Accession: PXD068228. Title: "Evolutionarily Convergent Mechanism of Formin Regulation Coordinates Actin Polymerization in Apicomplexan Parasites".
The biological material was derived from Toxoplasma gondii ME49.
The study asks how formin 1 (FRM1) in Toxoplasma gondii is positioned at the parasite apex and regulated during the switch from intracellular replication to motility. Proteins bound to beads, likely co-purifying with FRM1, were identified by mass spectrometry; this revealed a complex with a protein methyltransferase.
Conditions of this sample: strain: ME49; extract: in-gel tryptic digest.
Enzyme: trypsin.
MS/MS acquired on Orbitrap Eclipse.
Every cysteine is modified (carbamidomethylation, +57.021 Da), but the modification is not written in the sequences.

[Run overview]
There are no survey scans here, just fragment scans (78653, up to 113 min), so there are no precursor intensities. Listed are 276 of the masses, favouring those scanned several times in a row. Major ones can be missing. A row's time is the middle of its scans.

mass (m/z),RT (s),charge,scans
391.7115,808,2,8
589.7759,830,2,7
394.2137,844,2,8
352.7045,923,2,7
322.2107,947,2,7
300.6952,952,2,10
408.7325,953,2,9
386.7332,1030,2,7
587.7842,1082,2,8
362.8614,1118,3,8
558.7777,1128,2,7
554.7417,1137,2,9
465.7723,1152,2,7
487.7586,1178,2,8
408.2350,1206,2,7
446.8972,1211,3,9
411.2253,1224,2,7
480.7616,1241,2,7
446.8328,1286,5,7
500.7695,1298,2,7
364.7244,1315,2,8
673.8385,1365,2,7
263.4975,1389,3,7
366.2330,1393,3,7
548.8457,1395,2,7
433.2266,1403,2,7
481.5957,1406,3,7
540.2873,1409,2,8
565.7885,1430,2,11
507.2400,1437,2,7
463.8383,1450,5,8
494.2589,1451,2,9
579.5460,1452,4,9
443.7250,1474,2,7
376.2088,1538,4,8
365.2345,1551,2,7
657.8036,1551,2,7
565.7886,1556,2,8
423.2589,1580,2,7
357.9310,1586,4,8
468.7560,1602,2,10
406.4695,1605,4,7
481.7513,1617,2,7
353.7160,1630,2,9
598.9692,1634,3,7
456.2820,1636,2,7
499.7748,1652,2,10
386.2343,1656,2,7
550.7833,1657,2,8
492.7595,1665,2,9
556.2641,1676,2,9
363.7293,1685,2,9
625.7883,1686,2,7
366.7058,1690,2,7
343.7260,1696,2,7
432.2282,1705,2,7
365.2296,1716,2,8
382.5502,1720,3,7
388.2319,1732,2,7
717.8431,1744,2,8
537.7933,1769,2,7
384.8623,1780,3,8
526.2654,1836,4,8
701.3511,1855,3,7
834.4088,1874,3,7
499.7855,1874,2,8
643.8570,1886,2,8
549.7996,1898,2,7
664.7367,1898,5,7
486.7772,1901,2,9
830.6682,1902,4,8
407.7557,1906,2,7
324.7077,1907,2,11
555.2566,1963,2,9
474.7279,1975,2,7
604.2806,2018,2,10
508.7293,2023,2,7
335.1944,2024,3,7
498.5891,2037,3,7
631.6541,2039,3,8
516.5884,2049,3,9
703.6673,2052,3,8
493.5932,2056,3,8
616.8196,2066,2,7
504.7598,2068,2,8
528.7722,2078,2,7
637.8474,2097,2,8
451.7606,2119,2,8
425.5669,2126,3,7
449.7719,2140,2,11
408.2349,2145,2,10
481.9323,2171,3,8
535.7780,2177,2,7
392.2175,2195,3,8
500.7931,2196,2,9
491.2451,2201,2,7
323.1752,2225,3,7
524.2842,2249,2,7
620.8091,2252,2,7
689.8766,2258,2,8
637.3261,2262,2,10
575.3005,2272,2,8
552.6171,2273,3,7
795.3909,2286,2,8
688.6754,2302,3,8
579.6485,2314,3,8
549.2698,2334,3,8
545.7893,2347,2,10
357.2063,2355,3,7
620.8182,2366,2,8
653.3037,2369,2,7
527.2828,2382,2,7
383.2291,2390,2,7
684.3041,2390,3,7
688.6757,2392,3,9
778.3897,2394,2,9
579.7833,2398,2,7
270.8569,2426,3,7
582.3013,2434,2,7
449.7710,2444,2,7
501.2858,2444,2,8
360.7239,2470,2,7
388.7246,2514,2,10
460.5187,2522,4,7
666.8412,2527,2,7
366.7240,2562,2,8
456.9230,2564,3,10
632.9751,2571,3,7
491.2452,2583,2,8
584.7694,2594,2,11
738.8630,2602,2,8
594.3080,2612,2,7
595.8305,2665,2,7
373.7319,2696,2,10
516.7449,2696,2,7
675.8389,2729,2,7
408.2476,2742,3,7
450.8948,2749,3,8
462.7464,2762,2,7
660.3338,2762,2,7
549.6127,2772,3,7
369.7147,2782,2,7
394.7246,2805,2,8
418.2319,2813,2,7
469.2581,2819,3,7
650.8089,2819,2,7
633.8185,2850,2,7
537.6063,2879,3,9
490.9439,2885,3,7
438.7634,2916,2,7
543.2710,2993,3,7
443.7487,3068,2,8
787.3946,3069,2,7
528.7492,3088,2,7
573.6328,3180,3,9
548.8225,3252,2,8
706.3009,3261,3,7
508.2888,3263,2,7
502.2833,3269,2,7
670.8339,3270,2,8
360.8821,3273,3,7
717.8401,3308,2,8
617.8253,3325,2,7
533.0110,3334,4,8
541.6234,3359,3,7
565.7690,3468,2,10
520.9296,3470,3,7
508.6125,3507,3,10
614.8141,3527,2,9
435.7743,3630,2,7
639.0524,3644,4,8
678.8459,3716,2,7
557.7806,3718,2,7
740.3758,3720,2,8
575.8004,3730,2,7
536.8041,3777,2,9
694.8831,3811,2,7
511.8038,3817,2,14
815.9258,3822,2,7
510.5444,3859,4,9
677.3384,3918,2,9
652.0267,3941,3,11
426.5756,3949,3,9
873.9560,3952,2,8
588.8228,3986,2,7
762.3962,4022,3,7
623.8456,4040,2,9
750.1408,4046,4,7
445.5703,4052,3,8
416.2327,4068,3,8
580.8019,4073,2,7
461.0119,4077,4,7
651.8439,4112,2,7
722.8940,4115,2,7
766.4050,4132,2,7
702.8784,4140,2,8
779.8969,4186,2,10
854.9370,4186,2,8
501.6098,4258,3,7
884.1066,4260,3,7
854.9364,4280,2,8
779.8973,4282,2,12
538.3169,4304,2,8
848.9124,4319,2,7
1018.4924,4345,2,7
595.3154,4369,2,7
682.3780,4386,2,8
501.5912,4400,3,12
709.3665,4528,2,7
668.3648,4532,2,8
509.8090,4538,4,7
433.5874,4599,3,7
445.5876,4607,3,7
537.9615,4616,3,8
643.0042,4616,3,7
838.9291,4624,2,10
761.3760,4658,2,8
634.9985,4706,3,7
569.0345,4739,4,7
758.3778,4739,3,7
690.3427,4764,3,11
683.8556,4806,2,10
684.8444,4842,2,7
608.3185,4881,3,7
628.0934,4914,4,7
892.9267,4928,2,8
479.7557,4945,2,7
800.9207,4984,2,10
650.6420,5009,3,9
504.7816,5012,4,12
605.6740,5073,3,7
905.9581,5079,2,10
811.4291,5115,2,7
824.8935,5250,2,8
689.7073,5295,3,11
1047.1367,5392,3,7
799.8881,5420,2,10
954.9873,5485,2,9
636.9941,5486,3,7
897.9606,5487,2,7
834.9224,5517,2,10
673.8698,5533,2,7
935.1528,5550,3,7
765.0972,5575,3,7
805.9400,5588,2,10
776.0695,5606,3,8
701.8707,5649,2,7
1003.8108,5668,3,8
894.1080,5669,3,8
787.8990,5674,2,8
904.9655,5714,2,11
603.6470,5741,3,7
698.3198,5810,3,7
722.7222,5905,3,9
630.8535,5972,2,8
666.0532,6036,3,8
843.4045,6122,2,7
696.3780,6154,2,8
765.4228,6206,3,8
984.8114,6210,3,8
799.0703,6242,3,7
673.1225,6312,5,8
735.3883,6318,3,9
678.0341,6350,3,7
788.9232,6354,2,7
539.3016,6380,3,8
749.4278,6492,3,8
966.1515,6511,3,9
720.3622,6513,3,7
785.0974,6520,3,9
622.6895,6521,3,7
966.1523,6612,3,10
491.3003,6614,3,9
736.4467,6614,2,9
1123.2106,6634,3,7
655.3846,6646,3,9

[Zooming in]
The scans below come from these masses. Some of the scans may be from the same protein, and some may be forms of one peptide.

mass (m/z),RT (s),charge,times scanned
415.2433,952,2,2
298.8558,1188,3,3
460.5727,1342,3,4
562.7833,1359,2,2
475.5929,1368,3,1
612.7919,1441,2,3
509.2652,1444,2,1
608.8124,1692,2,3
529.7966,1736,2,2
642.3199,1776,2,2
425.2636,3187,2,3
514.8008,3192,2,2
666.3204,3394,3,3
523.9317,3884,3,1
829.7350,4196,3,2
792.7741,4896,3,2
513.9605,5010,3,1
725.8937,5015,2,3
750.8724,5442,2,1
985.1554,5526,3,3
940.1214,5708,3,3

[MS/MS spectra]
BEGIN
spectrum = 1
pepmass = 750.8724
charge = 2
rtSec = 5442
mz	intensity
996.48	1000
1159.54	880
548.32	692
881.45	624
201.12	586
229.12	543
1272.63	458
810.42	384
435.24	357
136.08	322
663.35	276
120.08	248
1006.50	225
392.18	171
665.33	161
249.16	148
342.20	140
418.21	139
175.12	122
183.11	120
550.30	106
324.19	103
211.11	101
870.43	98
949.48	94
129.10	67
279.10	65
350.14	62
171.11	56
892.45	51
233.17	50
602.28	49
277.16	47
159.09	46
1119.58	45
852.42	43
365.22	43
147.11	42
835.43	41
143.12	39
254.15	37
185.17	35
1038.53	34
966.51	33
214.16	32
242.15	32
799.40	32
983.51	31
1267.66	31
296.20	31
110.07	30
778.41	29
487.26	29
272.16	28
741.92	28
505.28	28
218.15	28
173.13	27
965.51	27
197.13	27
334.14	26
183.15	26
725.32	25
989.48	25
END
Best candidate: EVLYDAFDLPYR (99%)
Protein: Cyclic phosphodiesterase-like protein (TGME49_249780, A0A125YP35)
Assignments: 120.08 -> imm F, 136.08 -> imm Y, 175.12 -> y1, 201.12 -> a2, 211.11 -> b2-H2O, 229.12 -> b2, 249.16 -> internal LY-CO, 277.16 -> internal LY, 279.10 -> internal YD, 324.19 -> b3-H2O, 334.14 -> internal DAF, 342.20 -> b3, 350.14 -> internal YDA, 392.18 -> internal LYD, 418.21 -> y3-NH3, 435.24 -> y3, 487.26 -> b4-H2O, 548.32 -> y4, 602.28 -> b5-H2O, 663.35 -> y5, 810.42 -> y6, 881.45 -> y7, 996.48 -> y8, 1159.54 -> y9, 1272.63 -> y10

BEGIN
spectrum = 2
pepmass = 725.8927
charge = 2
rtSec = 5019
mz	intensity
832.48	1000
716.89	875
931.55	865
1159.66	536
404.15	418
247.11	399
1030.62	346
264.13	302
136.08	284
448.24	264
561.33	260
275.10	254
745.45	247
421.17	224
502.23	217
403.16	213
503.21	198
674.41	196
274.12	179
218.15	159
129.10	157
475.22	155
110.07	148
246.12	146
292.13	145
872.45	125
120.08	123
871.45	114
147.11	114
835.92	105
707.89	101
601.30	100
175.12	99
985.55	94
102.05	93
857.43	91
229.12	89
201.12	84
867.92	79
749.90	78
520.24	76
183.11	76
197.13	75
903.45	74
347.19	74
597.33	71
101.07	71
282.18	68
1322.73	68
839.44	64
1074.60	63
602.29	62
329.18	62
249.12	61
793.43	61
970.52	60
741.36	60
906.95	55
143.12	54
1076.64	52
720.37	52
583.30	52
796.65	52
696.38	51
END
Best candidate: QYEVVSALLTEAK (99%)
Protein: Uncharacterized protein (TGME49_289540, S8EZZ7)
Assignments: 101.07 -> a1, 102.05 -> imm E, 129.10 -> y1-H2O, 136.08 -> imm Y, 147.11 -> y1, 201.12 -> y2-NH3, 218.15 -> y2, 229.12 -> internal EV, 264.13 -> a2, 274.12 -> b2-H2O, 275.10 -> b2-NH3, 292.13 -> b2, 329.18 -> y3-H2O, 347.19 -> y3, 403.16 -> b3-H2O, 404.15 -> b3-NH3, 421.17 -> b3, 448.24 -> y4, 502.23 -> b4-H2O, 503.21 -> b4-NH3, 520.24 -> b4, 561.33 -> y5, 601.30 -> b5-H2O, 602.29 -> b5-NH3, 674.41 -> y6, 716.89 -> precursor-H2O(2+), 745.45 -> y7, 832.48 -> y8, 872.45 -> b8-H2O, 931.55 -> y9, 1030.62 -> y10, 1159.66 -> y11, 1322.73 -> y12

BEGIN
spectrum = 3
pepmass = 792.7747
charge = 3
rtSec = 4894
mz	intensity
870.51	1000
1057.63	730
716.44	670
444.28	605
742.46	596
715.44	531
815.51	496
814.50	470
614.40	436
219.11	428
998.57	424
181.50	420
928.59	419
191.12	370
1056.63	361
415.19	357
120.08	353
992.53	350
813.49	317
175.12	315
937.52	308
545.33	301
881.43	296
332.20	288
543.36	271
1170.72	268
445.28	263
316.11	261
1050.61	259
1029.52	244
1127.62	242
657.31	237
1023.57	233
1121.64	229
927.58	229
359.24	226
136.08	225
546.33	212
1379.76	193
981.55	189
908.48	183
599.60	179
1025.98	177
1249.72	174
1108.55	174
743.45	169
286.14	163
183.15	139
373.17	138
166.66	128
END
Best candidate: AFLVLQHAGLAQEQGAQAAIAIR (98%)
Protein: Uncharacterized protein (TGME49_289540, S8EZZ7)
Assignments: 120.08 -> imm F, 175.12 -> y1, 191.12 -> a2, 219.11 -> b2, 332.20 -> b3, 359.24 -> y3, 543.36 -> y5, 614.40 -> y6, 742.46 -> y7, 813.49 -> y8, 870.51 -> y9, 908.48 -> b18-H2O(2+), 937.52 -> b9, 981.55 -> y10-NH3, 998.57 -> y10, 1050.61 -> b10, 1121.64 -> b11, 1127.62 -> y11, 1249.72 -> b12

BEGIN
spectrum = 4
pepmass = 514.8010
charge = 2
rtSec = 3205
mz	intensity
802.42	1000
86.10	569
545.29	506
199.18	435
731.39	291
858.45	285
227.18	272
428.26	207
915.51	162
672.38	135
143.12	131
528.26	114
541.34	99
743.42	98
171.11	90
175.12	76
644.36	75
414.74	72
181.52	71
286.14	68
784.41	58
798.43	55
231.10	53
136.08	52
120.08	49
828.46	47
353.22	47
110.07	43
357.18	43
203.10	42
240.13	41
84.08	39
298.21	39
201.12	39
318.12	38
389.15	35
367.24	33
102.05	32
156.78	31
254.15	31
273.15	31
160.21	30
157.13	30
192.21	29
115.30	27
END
Best candidate: ILASVPLCR (99%)
Protein: Cyclic phosphodiesterase-like protein (TGME49_249780, A0A125YP35)
Assignments: 86.10 -> imm L/I, 175.12 -> y1, 199.18 -> a2, 227.18 -> b2, 273.15 -> y4(2+), 298.21 -> b3, 367.24 -> b4-H2O, 528.26 -> y4-NH3, 545.29 -> y4, 644.36 -> y5, 731.39 -> y6, 784.41 -> y7-H2O, 802.42 -> y7, 915.51 -> y8

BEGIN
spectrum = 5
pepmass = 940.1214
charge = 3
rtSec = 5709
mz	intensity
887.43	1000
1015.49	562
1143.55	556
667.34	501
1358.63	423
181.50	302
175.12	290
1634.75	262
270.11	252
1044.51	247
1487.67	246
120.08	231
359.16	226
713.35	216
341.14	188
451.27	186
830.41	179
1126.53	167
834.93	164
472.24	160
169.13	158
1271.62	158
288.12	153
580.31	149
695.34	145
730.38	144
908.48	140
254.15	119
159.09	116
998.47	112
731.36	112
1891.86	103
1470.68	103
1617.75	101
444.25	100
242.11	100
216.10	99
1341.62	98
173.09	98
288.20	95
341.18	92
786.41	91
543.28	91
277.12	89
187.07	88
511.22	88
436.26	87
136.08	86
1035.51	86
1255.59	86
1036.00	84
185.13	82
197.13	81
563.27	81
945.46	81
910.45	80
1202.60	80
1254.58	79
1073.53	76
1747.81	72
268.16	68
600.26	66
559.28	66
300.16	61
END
Best candidate: ADTALSTAPVGSLFESQQQGYSEYLR (99%)
Protein: Uncharacterized protein (TGME49_289540, S8EZZ7)
Assignments: 120.08 -> imm F, 136.08 -> imm Y, 169.13 -> internal PV-CO, 173.09 -> internal TA, 175.12 -> y1, 185.13 -> internal AL, 187.07 -> b2, 197.13 -> internal PV, 216.10 -> internal SQ, 254.15 -> internal PVG, 268.16 -> internal APV, 270.11 -> b3-H2O, 277.12 -> internal FE, 288.12 -> b3, 288.20 -> y2, 341.14 -> b4-H2O, 341.18 -> internal PVGS, 359.16 -> b4, 444.25 -> a5, 451.27 -> y3, 472.24 -> b5, 559.28 -> b6, 563.27 -> y4-NH3, 580.31 -> y4, 667.34 -> y5, 713.35 -> b8-H2O, 731.36 -> b8, 830.41 -> y6, 887.43 -> y7, 998.47 -> y8-NH3, 1015.49 -> y8, 1035.51 -> y18-H2O(2+), 1036.00 -> y18-NH3(2+), 1044.51 -> y18(2+), 1126.53 -> y9-NH3, 1143.55 -> y9, 1254.58 -> y10-NH3, 1255.59 -> y10-NH3 M+1, 1271.62 -> y10, 1341.62 -> y11-NH3, 1358.63 -> y11, 1470.68 -> y12-NH3, 1487.67 -> y12, 1634.75 -> y13, 1747.81 -> y14, 1891.86 -> y16

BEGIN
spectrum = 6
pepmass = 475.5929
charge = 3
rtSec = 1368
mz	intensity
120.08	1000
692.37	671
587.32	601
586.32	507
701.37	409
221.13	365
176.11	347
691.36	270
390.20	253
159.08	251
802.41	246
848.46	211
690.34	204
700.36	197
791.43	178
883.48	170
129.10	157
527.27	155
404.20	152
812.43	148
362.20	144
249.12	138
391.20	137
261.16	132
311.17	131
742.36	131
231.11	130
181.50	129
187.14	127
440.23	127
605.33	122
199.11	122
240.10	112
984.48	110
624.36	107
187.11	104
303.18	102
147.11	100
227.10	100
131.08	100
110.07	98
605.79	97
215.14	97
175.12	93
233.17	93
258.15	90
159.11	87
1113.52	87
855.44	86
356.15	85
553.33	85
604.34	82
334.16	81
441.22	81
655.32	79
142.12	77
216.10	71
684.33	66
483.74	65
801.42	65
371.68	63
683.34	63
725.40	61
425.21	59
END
Best candidate: QQVSVASTALHQR (90%)
Protein: Uncharacterized protein (TGME49_289540, S8EZZ7)
Assignments: 110.07 -> imm H, 175.12 -> y1, 240.10 -> b2-NH3, 303.18 -> y2, 425.21 -> b4-H2O, 440.23 -> y3, 553.33 -> y4, 624.36 -> y5, 683.34 -> b7-NH3, 700.36 -> b7, 725.40 -> y6, 801.42 -> b8, 812.43 -> y7, 883.48 -> y8
Looks chimeric with: TGVSELTGGK (2+, m/z 474.75): 147.11 -> y1, 159.08 -> b2, 258.15 -> b3, 261.16 -> y3, 362.20 -> y4, 691.36 -> y7

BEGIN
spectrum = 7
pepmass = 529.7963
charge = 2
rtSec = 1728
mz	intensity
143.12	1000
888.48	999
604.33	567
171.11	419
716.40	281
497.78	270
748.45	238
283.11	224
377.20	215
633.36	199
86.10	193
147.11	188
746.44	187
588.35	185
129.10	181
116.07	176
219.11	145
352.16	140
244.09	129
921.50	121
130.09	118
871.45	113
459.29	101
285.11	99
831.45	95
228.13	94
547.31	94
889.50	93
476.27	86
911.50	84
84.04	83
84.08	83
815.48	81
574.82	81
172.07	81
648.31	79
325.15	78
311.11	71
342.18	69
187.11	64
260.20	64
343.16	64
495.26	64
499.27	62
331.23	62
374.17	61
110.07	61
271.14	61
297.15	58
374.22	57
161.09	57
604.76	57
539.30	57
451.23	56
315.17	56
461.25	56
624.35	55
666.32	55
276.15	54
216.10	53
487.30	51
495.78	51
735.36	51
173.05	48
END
Best candidate: AVGNLGAVTEK (99%)
Protein: Uncharacterized protein (TGME49_289540, S8EZZ7)
Assignments: 84.04 -> imm E-H2O, 84.08 -> imm K-NH3, 86.10 -> imm L/I, 129.10 -> y1-H2O, 130.09 -> y1-NH3, 143.12 -> a2, 147.11 -> y1, 171.11 -> b2, 172.07 -> internal GN, 228.13 -> b3, 271.14 -> internal VGN, 276.15 -> y2, 325.15 -> b4-NH3, 342.18 -> b4, 377.20 -> y3, 476.27 -> y4, 495.26 -> b6-NH3, 604.33 -> y6, 831.45 -> y8, 871.45 -> y9-NH3, 888.48 -> y9

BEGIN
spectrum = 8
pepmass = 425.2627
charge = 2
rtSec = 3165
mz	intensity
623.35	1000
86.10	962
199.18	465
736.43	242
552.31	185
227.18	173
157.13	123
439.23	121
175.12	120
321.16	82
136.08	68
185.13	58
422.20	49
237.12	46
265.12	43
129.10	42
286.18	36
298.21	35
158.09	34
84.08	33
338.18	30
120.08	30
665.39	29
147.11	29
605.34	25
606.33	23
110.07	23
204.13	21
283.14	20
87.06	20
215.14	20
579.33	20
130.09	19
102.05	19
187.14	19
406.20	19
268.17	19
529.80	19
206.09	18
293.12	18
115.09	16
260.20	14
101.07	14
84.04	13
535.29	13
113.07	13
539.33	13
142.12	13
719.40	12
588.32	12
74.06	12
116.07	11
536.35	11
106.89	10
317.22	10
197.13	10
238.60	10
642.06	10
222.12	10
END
Best candidate: LLALTYR (99%)
Protein: Uncharacterized protein (TGME49_289540, S8EZZ7)
Assignments: 74.06 -> imm T, 86.10 -> imm L/I, 136.08 -> imm Y, 157.13 -> internal LA-CO, 158.09 -> y1-NH3, 175.12 -> y1, 185.13 -> internal LA, 187.14 -> internal LT-CO, 197.13 -> internal LT-H2O, 199.18 -> a2, 215.14 -> internal LT, 227.18 -> b2, 237.12 -> internal TY-CO, 265.12 -> internal TY, 268.17 -> internal ALT-H2O, 286.18 -> internal ALT, 298.21 -> b3, 321.16 -> y2-NH3, 338.18 -> y2, 422.20 -> y3-NH3, 439.23 -> y3, 535.29 -> y4-NH3, 552.31 -> y4, 605.34 -> y5-H2O, 606.33 -> y5-NH3, 623.35 -> y5, 719.40 -> y6-NH3, 736.43 -> y6

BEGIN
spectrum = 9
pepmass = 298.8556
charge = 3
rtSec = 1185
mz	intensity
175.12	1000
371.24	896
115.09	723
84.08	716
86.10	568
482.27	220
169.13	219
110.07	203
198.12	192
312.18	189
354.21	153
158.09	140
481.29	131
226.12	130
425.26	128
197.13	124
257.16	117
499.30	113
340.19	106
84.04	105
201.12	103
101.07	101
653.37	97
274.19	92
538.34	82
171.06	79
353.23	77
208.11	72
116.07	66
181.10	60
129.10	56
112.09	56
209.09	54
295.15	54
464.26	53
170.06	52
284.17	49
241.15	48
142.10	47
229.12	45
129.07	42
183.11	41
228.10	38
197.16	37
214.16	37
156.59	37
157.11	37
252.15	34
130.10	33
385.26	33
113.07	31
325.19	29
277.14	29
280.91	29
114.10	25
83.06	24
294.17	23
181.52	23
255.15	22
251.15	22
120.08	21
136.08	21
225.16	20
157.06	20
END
Best candidate: KLDLLHR (99%)
Protein: Uncharacterized protein (TGME49_289540, S8EZZ7)
Assignments: 84.08 -> imm K-NH3, 86.10 -> imm L/I, 110.07 -> imm H, 112.09 -> imm R-NH3, 156.59 -> y2(2+), 157.11 -> y1-H2O, 158.09 -> y1-NH3, 175.12 -> y1, 225.16 -> b2-NH3, 294.17 -> y2-H2O, 295.15 -> y2-NH3, 312.18 -> y2, 340.19 -> b3-NH3, 425.26 -> y3, 538.34 -> y4, 653.37 -> y5

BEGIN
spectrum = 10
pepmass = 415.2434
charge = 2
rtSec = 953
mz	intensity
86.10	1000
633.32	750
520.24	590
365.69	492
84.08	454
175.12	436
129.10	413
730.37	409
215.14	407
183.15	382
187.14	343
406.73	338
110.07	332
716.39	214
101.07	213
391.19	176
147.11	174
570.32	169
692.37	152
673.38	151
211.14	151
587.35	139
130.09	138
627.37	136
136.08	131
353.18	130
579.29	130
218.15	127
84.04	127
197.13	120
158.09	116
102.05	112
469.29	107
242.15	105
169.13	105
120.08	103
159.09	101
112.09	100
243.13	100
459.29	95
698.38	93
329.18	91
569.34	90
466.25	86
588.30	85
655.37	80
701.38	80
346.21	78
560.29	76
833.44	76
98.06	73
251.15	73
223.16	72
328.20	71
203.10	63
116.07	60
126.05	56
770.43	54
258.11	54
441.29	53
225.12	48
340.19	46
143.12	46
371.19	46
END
Best candidate: LEQLQAK (99%)
Protein: Uncharacterized protein (TGME49_289540, S8EZZ7)
Assignments: 84.04 -> imm E-H2O, 84.08 -> imm K-NH3, 86.10 -> imm L/I, 101.07 -> imm Q, 102.05 -> imm E, 129.10 -> y1-H2O, 130.09 -> y1-NH3, 147.11 -> y1, 215.14 -> a2, 218.15 -> y2, 225.12 -> b2-H2O, 243.13 -> b2, 328.20 -> y3-H2O, 329.18 -> y3-NH3, 346.21 -> y3, 353.18 -> b3-H2O, 371.19 -> b3, 406.73 -> precursor-NH3(2+), 459.29 -> y4, 570.32 -> y5-NH3, 587.35 -> y5, 698.38 -> y6-H2O, 716.39 -> y6

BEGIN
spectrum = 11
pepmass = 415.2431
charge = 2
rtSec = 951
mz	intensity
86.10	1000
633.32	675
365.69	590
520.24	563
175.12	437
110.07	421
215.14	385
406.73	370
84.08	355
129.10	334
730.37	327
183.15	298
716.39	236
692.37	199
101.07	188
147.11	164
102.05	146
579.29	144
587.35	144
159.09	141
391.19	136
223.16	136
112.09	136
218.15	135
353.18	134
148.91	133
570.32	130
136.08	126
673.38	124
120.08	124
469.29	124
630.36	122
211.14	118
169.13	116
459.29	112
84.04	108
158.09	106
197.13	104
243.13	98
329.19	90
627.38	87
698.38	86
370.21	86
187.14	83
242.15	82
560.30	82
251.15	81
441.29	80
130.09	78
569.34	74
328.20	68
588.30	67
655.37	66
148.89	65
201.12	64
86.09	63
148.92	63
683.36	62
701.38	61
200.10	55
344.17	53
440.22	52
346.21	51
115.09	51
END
The same precursor as scan 10 and at about the same time. Recurring here: scan 10's b2, y1, y2, y3, y4, y5 and y6.
Best candidate: LEQLQAK (99%)
Protein: Uncharacterized protein (TGME49_289540, S8EZZ7)
Assignments: 84.04 -> imm E-H2O, 84.08 -> imm K-NH3, 86.10 -> imm L/I, 101.07 -> imm Q, 102.05 -> imm E, 129.10 -> y1-H2O, 130.09 -> y1-NH3, 147.11 -> y1, 201.12 -> y2-NH3, 215.14 -> a2, 218.15 -> y2, 243.13 -> b2, 328.20 -> y3-H2O, 329.19 -> y3-NH3, 346.21 -> y3, 353.18 -> b3-H2O, 406.73 -> precursor-NH3(2+), 459.29 -> y4, 570.32 -> y5-NH3, 587.35 -> y5, 683.36 -> b6, 698.38 -> y6-H2O, 716.39 -> y6

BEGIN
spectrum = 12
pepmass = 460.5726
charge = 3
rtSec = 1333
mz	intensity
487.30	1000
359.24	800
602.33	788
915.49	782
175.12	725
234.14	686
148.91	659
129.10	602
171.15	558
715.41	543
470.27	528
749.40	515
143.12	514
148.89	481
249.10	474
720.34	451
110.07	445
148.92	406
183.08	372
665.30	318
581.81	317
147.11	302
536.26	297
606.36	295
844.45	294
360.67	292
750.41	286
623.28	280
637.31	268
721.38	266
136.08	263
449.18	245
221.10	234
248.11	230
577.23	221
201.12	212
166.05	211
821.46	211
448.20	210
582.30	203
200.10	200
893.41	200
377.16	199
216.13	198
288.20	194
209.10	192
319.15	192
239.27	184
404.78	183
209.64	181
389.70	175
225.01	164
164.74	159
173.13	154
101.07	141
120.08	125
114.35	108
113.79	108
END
Best candidate: AQQHAELDQALR (99%)
Protein: Uncharacterized protein (TGME49_289540, S8EZZ7)
Assignments: 101.07 -> imm Q, 110.07 -> imm H, 175.12 -> y1, 183.08 -> b2-NH3, 200.10 -> b2, 209.10 -> internal HA, 288.20 -> y2, 359.24 -> y3, 389.70 -> b7(2+), 448.20 -> b4-NH3, 470.27 -> y4-NH3, 487.30 -> y4, 536.26 -> b5, 581.81 -> y10-H2O(2+), 582.30 -> y10-NH3(2+), 602.33 -> y5, 665.30 -> b6, 715.41 -> y6, 844.45 -> y7, 893.41 -> b8, 915.49 -> y8

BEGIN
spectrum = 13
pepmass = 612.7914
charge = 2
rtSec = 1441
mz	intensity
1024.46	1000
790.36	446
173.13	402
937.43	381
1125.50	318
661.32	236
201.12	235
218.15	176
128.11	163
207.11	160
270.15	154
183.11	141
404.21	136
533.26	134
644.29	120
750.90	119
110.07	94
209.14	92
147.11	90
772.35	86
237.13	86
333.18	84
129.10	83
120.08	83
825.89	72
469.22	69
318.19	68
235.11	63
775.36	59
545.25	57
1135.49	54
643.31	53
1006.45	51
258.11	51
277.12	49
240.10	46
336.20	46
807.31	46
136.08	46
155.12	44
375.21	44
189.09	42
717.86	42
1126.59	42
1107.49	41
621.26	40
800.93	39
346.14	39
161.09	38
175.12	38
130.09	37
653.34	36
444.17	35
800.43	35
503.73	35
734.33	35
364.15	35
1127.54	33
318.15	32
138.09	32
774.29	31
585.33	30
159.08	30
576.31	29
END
Best candidate: VTSFEQEADAK (99%)
Protein: Uncharacterized protein (TGME49_289540, S8EZZ7)
Assignments: 120.08 -> imm F, 129.10 -> y1-H2O, 130.09 -> y1-NH3, 147.11 -> y1, 161.09 -> internal TS-CO, 173.13 -> a2, 183.11 -> b2-H2O, 189.09 -> internal TS, 201.12 -> b2, 207.11 -> internal SF-CO, 218.15 -> y2, 235.11 -> internal SF, 240.10 -> internal EQ-H2O, 258.11 -> internal EQ, 270.15 -> b3-H2O, 277.12 -> internal FE, 333.18 -> y3, 346.14 -> internal SFE-H2O, 364.15 -> internal SFE, 404.21 -> y4, 444.17 -> internal QEAD, 469.22 -> y8(2+), 503.73 -> y9-H2O(2+), 533.26 -> y5, 643.31 -> y6-H2O, 644.29 -> y6-NH3, 661.32 -> y6, 772.35 -> y7-H2O, 790.36 -> y7, 937.43 -> y8, 1006.45 -> y9-H2O, 1024.46 -> y9, 1107.49 -> y10-H2O, 1125.50 -> y10

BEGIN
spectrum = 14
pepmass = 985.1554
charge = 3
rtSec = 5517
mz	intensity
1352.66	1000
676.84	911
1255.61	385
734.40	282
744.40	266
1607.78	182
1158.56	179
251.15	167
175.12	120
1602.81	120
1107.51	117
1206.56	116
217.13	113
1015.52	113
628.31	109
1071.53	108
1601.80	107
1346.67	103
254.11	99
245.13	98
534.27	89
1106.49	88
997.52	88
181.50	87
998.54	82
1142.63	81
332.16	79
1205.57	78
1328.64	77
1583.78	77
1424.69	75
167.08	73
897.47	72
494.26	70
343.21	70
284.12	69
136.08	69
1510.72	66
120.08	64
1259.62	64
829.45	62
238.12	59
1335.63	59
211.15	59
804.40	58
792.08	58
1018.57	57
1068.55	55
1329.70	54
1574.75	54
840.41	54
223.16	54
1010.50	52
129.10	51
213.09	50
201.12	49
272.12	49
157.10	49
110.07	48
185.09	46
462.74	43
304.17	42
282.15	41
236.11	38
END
Best candidate: LHPDAPLPSSPFSPSAPPSSSYPFFPAR (99%)
Protein: Cyclic phosphodiesterase-like protein (TGME49_249780, A0A125YP35)
Assignments: 110.07 -> imm H, 120.08 -> imm F, 136.08 -> imm Y, 157.10 -> internal PS-CO, 167.08 -> internal PS-H2O, 175.12 -> y1, 185.09 -> internal PS, 211.15 -> internal PL, 213.09 -> internal PD, 217.13 -> internal PF-CO, 223.16 -> a2, 245.13 -> internal PF, 251.15 -> b2, 254.11 -> internal PSS-H2O, 272.12 -> internal PSS, 282.15 -> internal PPS, 284.12 -> internal PDA, 332.16 -> internal SPF, 343.21 -> y3, 494.26 -> internal PDAPL, 534.27 -> b5, 628.31 -> y11(2+), 676.84 -> y12(2+), 734.40 -> y6, 744.40 -> b7, 804.40 -> y15(2+), 897.47 -> y7, 997.52 -> b10-H2O, 1015.52 -> b10, 1071.53 -> y9, 1158.56 -> y10, 1255.61 -> y11, 1328.64 -> b13-H2O, 1335.63 -> y12-NH3, 1346.67 -> b13, 1352.66 -> y12, 1510.72 -> y14, 1583.78 -> b16-H2O, 1601.80 -> b16, 1602.81 -> b16 M+1, 1607.78 -> y15

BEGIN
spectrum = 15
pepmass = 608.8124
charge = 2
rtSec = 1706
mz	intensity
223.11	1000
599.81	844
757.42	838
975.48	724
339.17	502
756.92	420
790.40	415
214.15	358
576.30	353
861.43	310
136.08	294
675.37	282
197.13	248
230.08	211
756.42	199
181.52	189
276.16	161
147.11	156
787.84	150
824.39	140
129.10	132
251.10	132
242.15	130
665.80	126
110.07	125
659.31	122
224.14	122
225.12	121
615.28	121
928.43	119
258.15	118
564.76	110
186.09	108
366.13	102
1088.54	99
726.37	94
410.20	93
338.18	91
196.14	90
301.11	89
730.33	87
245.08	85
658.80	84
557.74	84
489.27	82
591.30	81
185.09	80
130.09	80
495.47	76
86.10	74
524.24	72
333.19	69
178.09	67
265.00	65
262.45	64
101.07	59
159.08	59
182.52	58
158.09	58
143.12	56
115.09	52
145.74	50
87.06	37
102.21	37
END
Best candidate: QLNADVSNVEK (99%)
Protein: Uncharacterized protein (TGME49_289540, S8EZZ7)
Assignments: 86.10 -> imm L/I, 87.06 -> imm N, 101.07 -> a1, 129.10 -> y1-H2O, 130.09 -> y1-NH3, 147.11 -> y1, 158.09 -> internal NA-CO, 186.09 -> internal NA, 214.15 -> a2, 224.14 -> b2-H2O, 225.12 -> b2-NH3, 242.15 -> b2, 258.15 -> y2-H2O, 276.16 -> y2, 301.11 -> internal NAD, 339.17 -> b3-NH3, 410.20 -> b4-NH3, 489.27 -> y4, 524.24 -> b5-H2O, 576.30 -> y5, 599.81 -> precursor-H2O(2+), 675.37 -> y6, 790.40 -> y7, 824.39 -> b8-H2O, 861.43 -> y8, 975.48 -> y9

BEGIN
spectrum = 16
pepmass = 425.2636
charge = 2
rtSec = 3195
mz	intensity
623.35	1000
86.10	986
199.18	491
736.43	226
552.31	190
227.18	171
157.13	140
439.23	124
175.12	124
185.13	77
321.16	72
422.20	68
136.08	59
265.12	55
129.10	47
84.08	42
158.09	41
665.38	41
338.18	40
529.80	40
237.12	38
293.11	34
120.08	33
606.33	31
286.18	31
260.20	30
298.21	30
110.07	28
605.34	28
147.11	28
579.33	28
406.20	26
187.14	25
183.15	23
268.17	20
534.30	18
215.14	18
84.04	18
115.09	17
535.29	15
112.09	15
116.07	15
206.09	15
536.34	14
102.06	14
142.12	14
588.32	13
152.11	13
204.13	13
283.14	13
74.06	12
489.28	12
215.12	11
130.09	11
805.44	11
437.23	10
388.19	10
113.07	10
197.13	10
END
Same precursor as scan 8. Shared peaks include scan 8's b2, b3, y1, y2, y3, y4, y5 and y6.
Best candidate: LLALTYR (99%)
Protein: Uncharacterized protein (TGME49_289540, S8EZZ7)
Assignments: 74.06 -> imm T, 86.10 -> imm L/I, 112.09 -> imm R-NH3, 136.08 -> imm Y, 157.13 -> internal LA-CO, 158.09 -> y1-NH3, 175.12 -> y1, 185.13 -> internal LA, 187.14 -> internal LT-CO, 197.13 -> internal LT-H2O, 199.18 -> a2, 215.14 -> internal LT, 227.18 -> b2, 237.12 -> internal TY-CO, 265.12 -> internal TY, 268.17 -> internal ALT-H2O, 286.18 -> internal ALT, 298.21 -> b3, 321.16 -> y2-NH3, 338.18 -> y2, 422.20 -> y3-NH3, 439.23 -> y3, 534.30 -> y4-H2O, 535.29 -> y4-NH3, 552.31 -> y4, 605.34 -> y5-H2O, 606.33 -> y5-NH3, 623.35 -> y5, 736.43 -> y6

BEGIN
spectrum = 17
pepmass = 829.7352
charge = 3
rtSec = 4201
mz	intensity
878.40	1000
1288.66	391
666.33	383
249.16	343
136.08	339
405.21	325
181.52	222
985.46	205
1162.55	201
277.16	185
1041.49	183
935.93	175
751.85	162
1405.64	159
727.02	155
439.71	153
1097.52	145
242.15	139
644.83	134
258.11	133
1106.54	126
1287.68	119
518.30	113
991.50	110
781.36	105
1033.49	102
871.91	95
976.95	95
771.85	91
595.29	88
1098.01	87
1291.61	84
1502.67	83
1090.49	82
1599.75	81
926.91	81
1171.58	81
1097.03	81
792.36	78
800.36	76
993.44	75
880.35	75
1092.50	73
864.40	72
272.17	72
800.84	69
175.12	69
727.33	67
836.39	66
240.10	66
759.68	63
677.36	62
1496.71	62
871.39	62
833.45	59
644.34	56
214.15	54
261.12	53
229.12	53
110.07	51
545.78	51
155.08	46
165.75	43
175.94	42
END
Best candidate: YLQLVEAAGHNEGNLPDAYQER (99%)
Protein: Uncharacterized protein (TGME49_289540, S8EZZ7)
Assignments: 110.07 -> imm H, 136.08 -> imm Y, 175.12 -> y1, 214.15 -> internal LQ-CO, 229.12 -> internal VE, 240.10 -> internal QE-H2O, 242.15 -> internal LQ, 249.16 -> a2, 258.11 -> internal QE, 277.16 -> b2, 405.21 -> b3, 439.71 -> y7(2+), 518.30 -> b4, 595.29 -> y4, 666.33 -> y5, 771.85 -> y13(2+), 800.36 -> y14(2+), 871.39 -> y16(2+), 878.40 -> y7, 926.91 -> y17-H2O(2+), 935.93 -> y17(2+), 976.95 -> y18-NH3(2+), 985.46 -> y18(2+), 991.50 -> y8, 1033.49 -> y19-NH3(2+), 1092.50 -> b20(2+), 1097.03 -> y20-H2O(2+), 1097.52 -> y20-NH3(2+), 1162.55 -> y10, 1291.61 -> y11, 1405.64 -> y12, 1496.71 -> b14, 1599.75 -> y14

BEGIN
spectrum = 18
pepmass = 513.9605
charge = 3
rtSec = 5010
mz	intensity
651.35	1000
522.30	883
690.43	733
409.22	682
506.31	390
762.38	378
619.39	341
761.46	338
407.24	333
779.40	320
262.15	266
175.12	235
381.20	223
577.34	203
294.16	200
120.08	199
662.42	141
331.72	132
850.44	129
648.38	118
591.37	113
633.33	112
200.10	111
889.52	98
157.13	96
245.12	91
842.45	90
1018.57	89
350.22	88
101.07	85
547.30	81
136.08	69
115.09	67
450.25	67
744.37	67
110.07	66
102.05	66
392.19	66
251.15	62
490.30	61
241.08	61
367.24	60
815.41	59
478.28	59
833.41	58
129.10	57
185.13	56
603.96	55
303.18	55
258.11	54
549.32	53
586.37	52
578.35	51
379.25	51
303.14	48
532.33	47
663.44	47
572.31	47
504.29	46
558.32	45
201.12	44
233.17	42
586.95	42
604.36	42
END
Best candidate: GVHLVLAAQELFSR (99%)
Protein: Uncharacterized protein (TGME49_289540, S8EZZ7)
Assignments: 101.07 -> imm Q, 102.05 -> imm E, 110.07 -> imm H, 120.08 -> imm F, 129.10 -> a2, 157.13 -> internal LA-CO, 175.12 -> y1, 185.13 -> internal LA, 200.10 -> internal AQ, 245.12 -> y2-NH3, 251.15 -> internal HL, 258.11 -> internal QE, 262.15 -> y2, 294.16 -> b3, 350.22 -> internal VHL, 379.25 -> a4, 381.20 -> y6-H2O(2+), 392.19 -> y3-NH3, 407.24 -> b4, 409.22 -> y3, 506.31 -> b5, 522.30 -> y4, 619.39 -> b6, 633.33 -> y5-H2O, 651.35 -> y5, 690.43 -> b7, 761.46 -> b8, 762.38 -> y6-NH3, 779.40 -> y6, 833.41 -> y7-NH3, 850.44 -> y7, 889.52 -> b9, 1018.57 -> b10

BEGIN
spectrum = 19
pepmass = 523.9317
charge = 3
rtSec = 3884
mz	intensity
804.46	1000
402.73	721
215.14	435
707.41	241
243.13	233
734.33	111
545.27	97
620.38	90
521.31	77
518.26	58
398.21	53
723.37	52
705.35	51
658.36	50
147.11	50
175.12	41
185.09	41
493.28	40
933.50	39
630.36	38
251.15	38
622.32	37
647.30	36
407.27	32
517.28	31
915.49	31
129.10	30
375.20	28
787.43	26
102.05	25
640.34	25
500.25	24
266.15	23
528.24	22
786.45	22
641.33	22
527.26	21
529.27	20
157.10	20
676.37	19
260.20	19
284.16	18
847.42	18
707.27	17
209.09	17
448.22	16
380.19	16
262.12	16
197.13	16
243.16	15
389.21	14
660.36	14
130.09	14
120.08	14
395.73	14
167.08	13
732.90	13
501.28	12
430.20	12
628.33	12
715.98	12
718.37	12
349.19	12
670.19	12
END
Best candidate: HLELETLSEEVDR (90%)
Protein: Uncharacterized protein (TGME49_289540, S8EZZ7)
Assignments: 102.05 -> imm E, 175.12 -> y1, 251.15 -> b2, 380.19 -> b3, 389.21 -> y3, 493.28 -> b4, 518.26 -> y4, 622.32 -> b5, 647.30 -> y5, 705.35 -> b6-H2O, 723.37 -> b6, 734.33 -> y6, 847.42 -> y7

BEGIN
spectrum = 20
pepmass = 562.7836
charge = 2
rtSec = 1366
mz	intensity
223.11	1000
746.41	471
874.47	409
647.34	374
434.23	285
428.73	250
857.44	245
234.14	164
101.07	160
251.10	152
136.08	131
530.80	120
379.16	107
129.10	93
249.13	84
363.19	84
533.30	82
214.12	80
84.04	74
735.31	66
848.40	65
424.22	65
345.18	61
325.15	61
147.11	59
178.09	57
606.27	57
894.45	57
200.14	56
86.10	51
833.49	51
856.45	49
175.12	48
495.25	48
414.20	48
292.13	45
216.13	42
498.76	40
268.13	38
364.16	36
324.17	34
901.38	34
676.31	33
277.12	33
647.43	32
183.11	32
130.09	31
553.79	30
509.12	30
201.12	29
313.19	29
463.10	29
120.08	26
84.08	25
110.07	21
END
Best candidate: SYQVNVAESK (99%)
Protein: Uncharacterized protein (TGME49_289540, S8EZZ7)
Assignments: 84.04 -> imm E-H2O, 84.08 -> imm K-NH3, 101.07 -> imm Q, 129.10 -> y1-H2O, 130.09 -> y1-NH3, 136.08 -> imm Y, 147.11 -> y1, 214.12 -> internal VN, 216.13 -> y2-H2O, 223.11 -> a2, 234.14 -> y2, 251.10 -> b2, 292.13 -> internal YQ, 313.19 -> internal VNV, 324.17 -> y6(2+), 345.18 -> y3-H2O, 363.19 -> y3, 379.16 -> b3, 414.20 -> internal NVAE, 428.73 -> y8-H2O(2+), 434.23 -> y4, 533.30 -> y5, 647.34 -> y6, 746.41 -> y7, 856.45 -> y8-H2O, 857.44 -> y8-NH3, 874.47 -> y8

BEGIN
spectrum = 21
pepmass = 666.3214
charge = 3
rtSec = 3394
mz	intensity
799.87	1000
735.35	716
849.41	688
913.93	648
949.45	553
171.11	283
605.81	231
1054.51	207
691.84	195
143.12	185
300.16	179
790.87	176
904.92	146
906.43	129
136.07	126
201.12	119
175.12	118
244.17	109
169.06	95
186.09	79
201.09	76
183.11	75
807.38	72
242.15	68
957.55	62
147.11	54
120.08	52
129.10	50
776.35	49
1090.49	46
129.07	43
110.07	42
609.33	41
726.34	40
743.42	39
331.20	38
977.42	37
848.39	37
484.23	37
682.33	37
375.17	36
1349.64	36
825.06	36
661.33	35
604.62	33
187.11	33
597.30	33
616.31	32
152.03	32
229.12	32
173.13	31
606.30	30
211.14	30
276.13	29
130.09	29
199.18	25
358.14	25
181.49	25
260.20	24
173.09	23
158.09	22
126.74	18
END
Best candidate: VAEVESGDRPFQCIYAR (99%)
Protein: Cyclic phosphodiesterase-like protein (TGME49_249780, A0A125YP35)
Assignments: 120.08 -> imm F, 136.07 -> imm Y, 143.12 -> a2, 158.09 -> y1-NH3, 171.11 -> b2, 173.09 -> internal AE-CO, 175.12 -> y1, 201.09 -> internal AE, 201.12 -> internal EV-CO, 229.12 -> internal EV, 276.13 -> internal FQ, 300.16 -> b3, 597.30 -> y9-NH3(2+), 605.81 -> y9(2+), 682.33 -> y5, 691.84 -> y11(2+), 726.34 -> y12-H2O(2+), 735.35 -> y12(2+), 790.87 -> y13-H2O(2+), 799.87 -> y13(2+), 849.41 -> y14(2+), 904.92 -> y15-H2O(2+), 913.93 -> y15(2+), 949.45 -> y16(2+), 1054.51 -> y8

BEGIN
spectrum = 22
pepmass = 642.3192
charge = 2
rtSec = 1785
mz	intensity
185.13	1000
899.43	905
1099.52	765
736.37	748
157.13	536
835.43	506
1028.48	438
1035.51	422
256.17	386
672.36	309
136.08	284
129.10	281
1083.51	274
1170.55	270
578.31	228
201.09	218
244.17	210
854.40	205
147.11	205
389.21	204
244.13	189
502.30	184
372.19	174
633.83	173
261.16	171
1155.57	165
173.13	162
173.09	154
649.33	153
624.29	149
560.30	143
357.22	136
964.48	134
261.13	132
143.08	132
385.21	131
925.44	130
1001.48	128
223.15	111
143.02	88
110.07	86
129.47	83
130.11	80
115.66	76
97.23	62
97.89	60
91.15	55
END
Best candidate: LAAEYSM[Oxidation]IQNK (99%)
Protein: Uncharacterized protein (TGME49_289540, S8EZZ7)
Assignments: 129.10 -> y1-H2O, 130.11 -> y1-H2O M+1, 136.08 -> imm Y, 147.11 -> y1, 157.13 -> a2, 173.09 -> internal AE-CO, 185.13 -> b2, 201.09 -> internal AE, 244.13 -> y2-NH3, 256.17 -> b3, 261.13 -> internal M[Oxidation]I, 261.16 -> y2, 357.22 -> a4, 372.19 -> y3-NH3, 385.21 -> b4, 389.21 -> y3, 502.30 -> y4, 649.33 -> y5, 736.37 -> y6, 835.43 -> y7-CH4SO, 899.43 -> y7, 964.48 -> y8-CH4SO, 1028.48 -> y8, 1035.51 -> y9-CH4SO, 1099.52 -> y9, 1170.55 -> y10

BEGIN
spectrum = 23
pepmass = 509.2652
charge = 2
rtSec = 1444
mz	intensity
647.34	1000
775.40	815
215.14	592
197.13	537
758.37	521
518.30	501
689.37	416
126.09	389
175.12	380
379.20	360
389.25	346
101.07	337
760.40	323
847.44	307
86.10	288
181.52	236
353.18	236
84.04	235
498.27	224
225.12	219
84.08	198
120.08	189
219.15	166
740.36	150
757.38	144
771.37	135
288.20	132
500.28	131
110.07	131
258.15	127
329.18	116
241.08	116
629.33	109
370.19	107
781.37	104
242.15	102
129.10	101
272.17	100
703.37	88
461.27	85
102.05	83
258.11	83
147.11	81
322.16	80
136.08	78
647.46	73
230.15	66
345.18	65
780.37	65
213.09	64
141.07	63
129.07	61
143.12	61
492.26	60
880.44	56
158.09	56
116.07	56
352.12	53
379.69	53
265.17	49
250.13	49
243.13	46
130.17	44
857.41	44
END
Best candidate: ELQEETLR (99%)
Protein: Uncharacterized protein (TGME49_289540, S8EZZ7)
Assignments: 84.04 -> imm E-H2O, 86.10 -> imm L/I, 101.07 -> imm Q, 102.05 -> a1, 158.09 -> y1-NH3, 175.12 -> y1, 215.14 -> a2, 225.12 -> b2-H2O, 242.15 -> internal LQ, 243.13 -> b2, 258.11 -> internal QE, 288.20 -> y2, 353.18 -> b3-H2O, 379.20 -> y6-H2O(2+), 379.69 -> y6-NH3(2+), 389.25 -> y3, 518.30 -> y4, 629.33 -> y5-H2O, 647.34 -> y5, 757.38 -> y6-H2O, 758.37 -> y6-NH3, 775.40 -> y6

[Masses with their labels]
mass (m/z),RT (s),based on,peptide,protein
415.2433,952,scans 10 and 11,LEQLQAK,Uncharacterized protein (S8EZZ7)
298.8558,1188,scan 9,KLDLLHR,Uncharacterized protein (S8EZZ7)
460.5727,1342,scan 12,AQQHAELDQALR,Uncharacterized protein (S8EZZ7)
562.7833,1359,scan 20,SYQVNVAESK,Uncharacterized protein (S8EZZ7)
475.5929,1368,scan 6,QQVSVASTALHQR,Uncharacterized protein (S8EZZ7)
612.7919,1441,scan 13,VTSFEQEADAK,Uncharacterized protein (S8EZZ7)
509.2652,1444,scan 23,ELQEETLR,Uncharacterized protein (S8EZZ7)
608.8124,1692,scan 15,QLNADVSNVEK,Uncharacterized protein (S8EZZ7)
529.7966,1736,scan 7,AVGNLGAVTEK,Uncharacterized protein (S8EZZ7)
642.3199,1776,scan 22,LAAEYSM[Oxidation]IQNK,Uncharacterized protein (S8EZZ7)
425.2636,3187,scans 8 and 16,LLALTYR,Uncharacterized protein (S8EZZ7)
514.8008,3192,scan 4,ILASVPLCR,Cyclic phosphodiesterase-like protein (A0A125YP35)
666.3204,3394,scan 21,VAEVESGDRPFQCIYAR,Cyclic phosphodiesterase-like protein (A0A125YP35)
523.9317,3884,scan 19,HLELETLSEEVDR,Uncharacterized protein (S8EZZ7)
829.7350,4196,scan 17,YLQLVEAAGHNEGNLPDAYQER,Uncharacterized protein (S8EZZ7)
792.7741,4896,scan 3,AFLVLQHAGLAQEQGAQAAIAIR,Uncharacterized protein (S8EZZ7)
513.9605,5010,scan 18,GVHLVLAAQELFSR,Uncharacterized protein (S8EZZ7)
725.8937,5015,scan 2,QYEVVSALLTEAK,Uncharacterized protein (S8EZZ7)
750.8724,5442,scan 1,EVLYDAFDLPYR,Cyclic phosphodiesterase-like protein (A0A125YP35)
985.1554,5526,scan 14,LHPDAPLPSSPFSPSAPPSSSYPFFPAR,Cyclic phosphodiesterase-like protein (A0A125YP35)
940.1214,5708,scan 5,ADTALSTAPVGSLFESQQQGYSEYLR,Uncharacterized protein (S8EZZ7)

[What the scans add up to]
- Scans 1, 4, 14 and 21: 4 peptides of Cyclic phosphodiesterase-like protein (TGME49_249780, A0A125YP35). These scans cover residues 24-51, 119-135, 194-205 and 314-322 of its 328 residues.
- Scans 2, 3, 5, 6, 7, 8, 9, 10, 11, 12, 13, 15, 16, 17, 18, 19, 20, 22 and 23: 17 peptides of Uncharacterized protein (TGME49_289540, S8EZZ7). These scans cover residues 118-166, 313-332, 339-351, 398-420, 440-475, 478-524, 587-597, 636-648 and 658-664 of its 937 residues.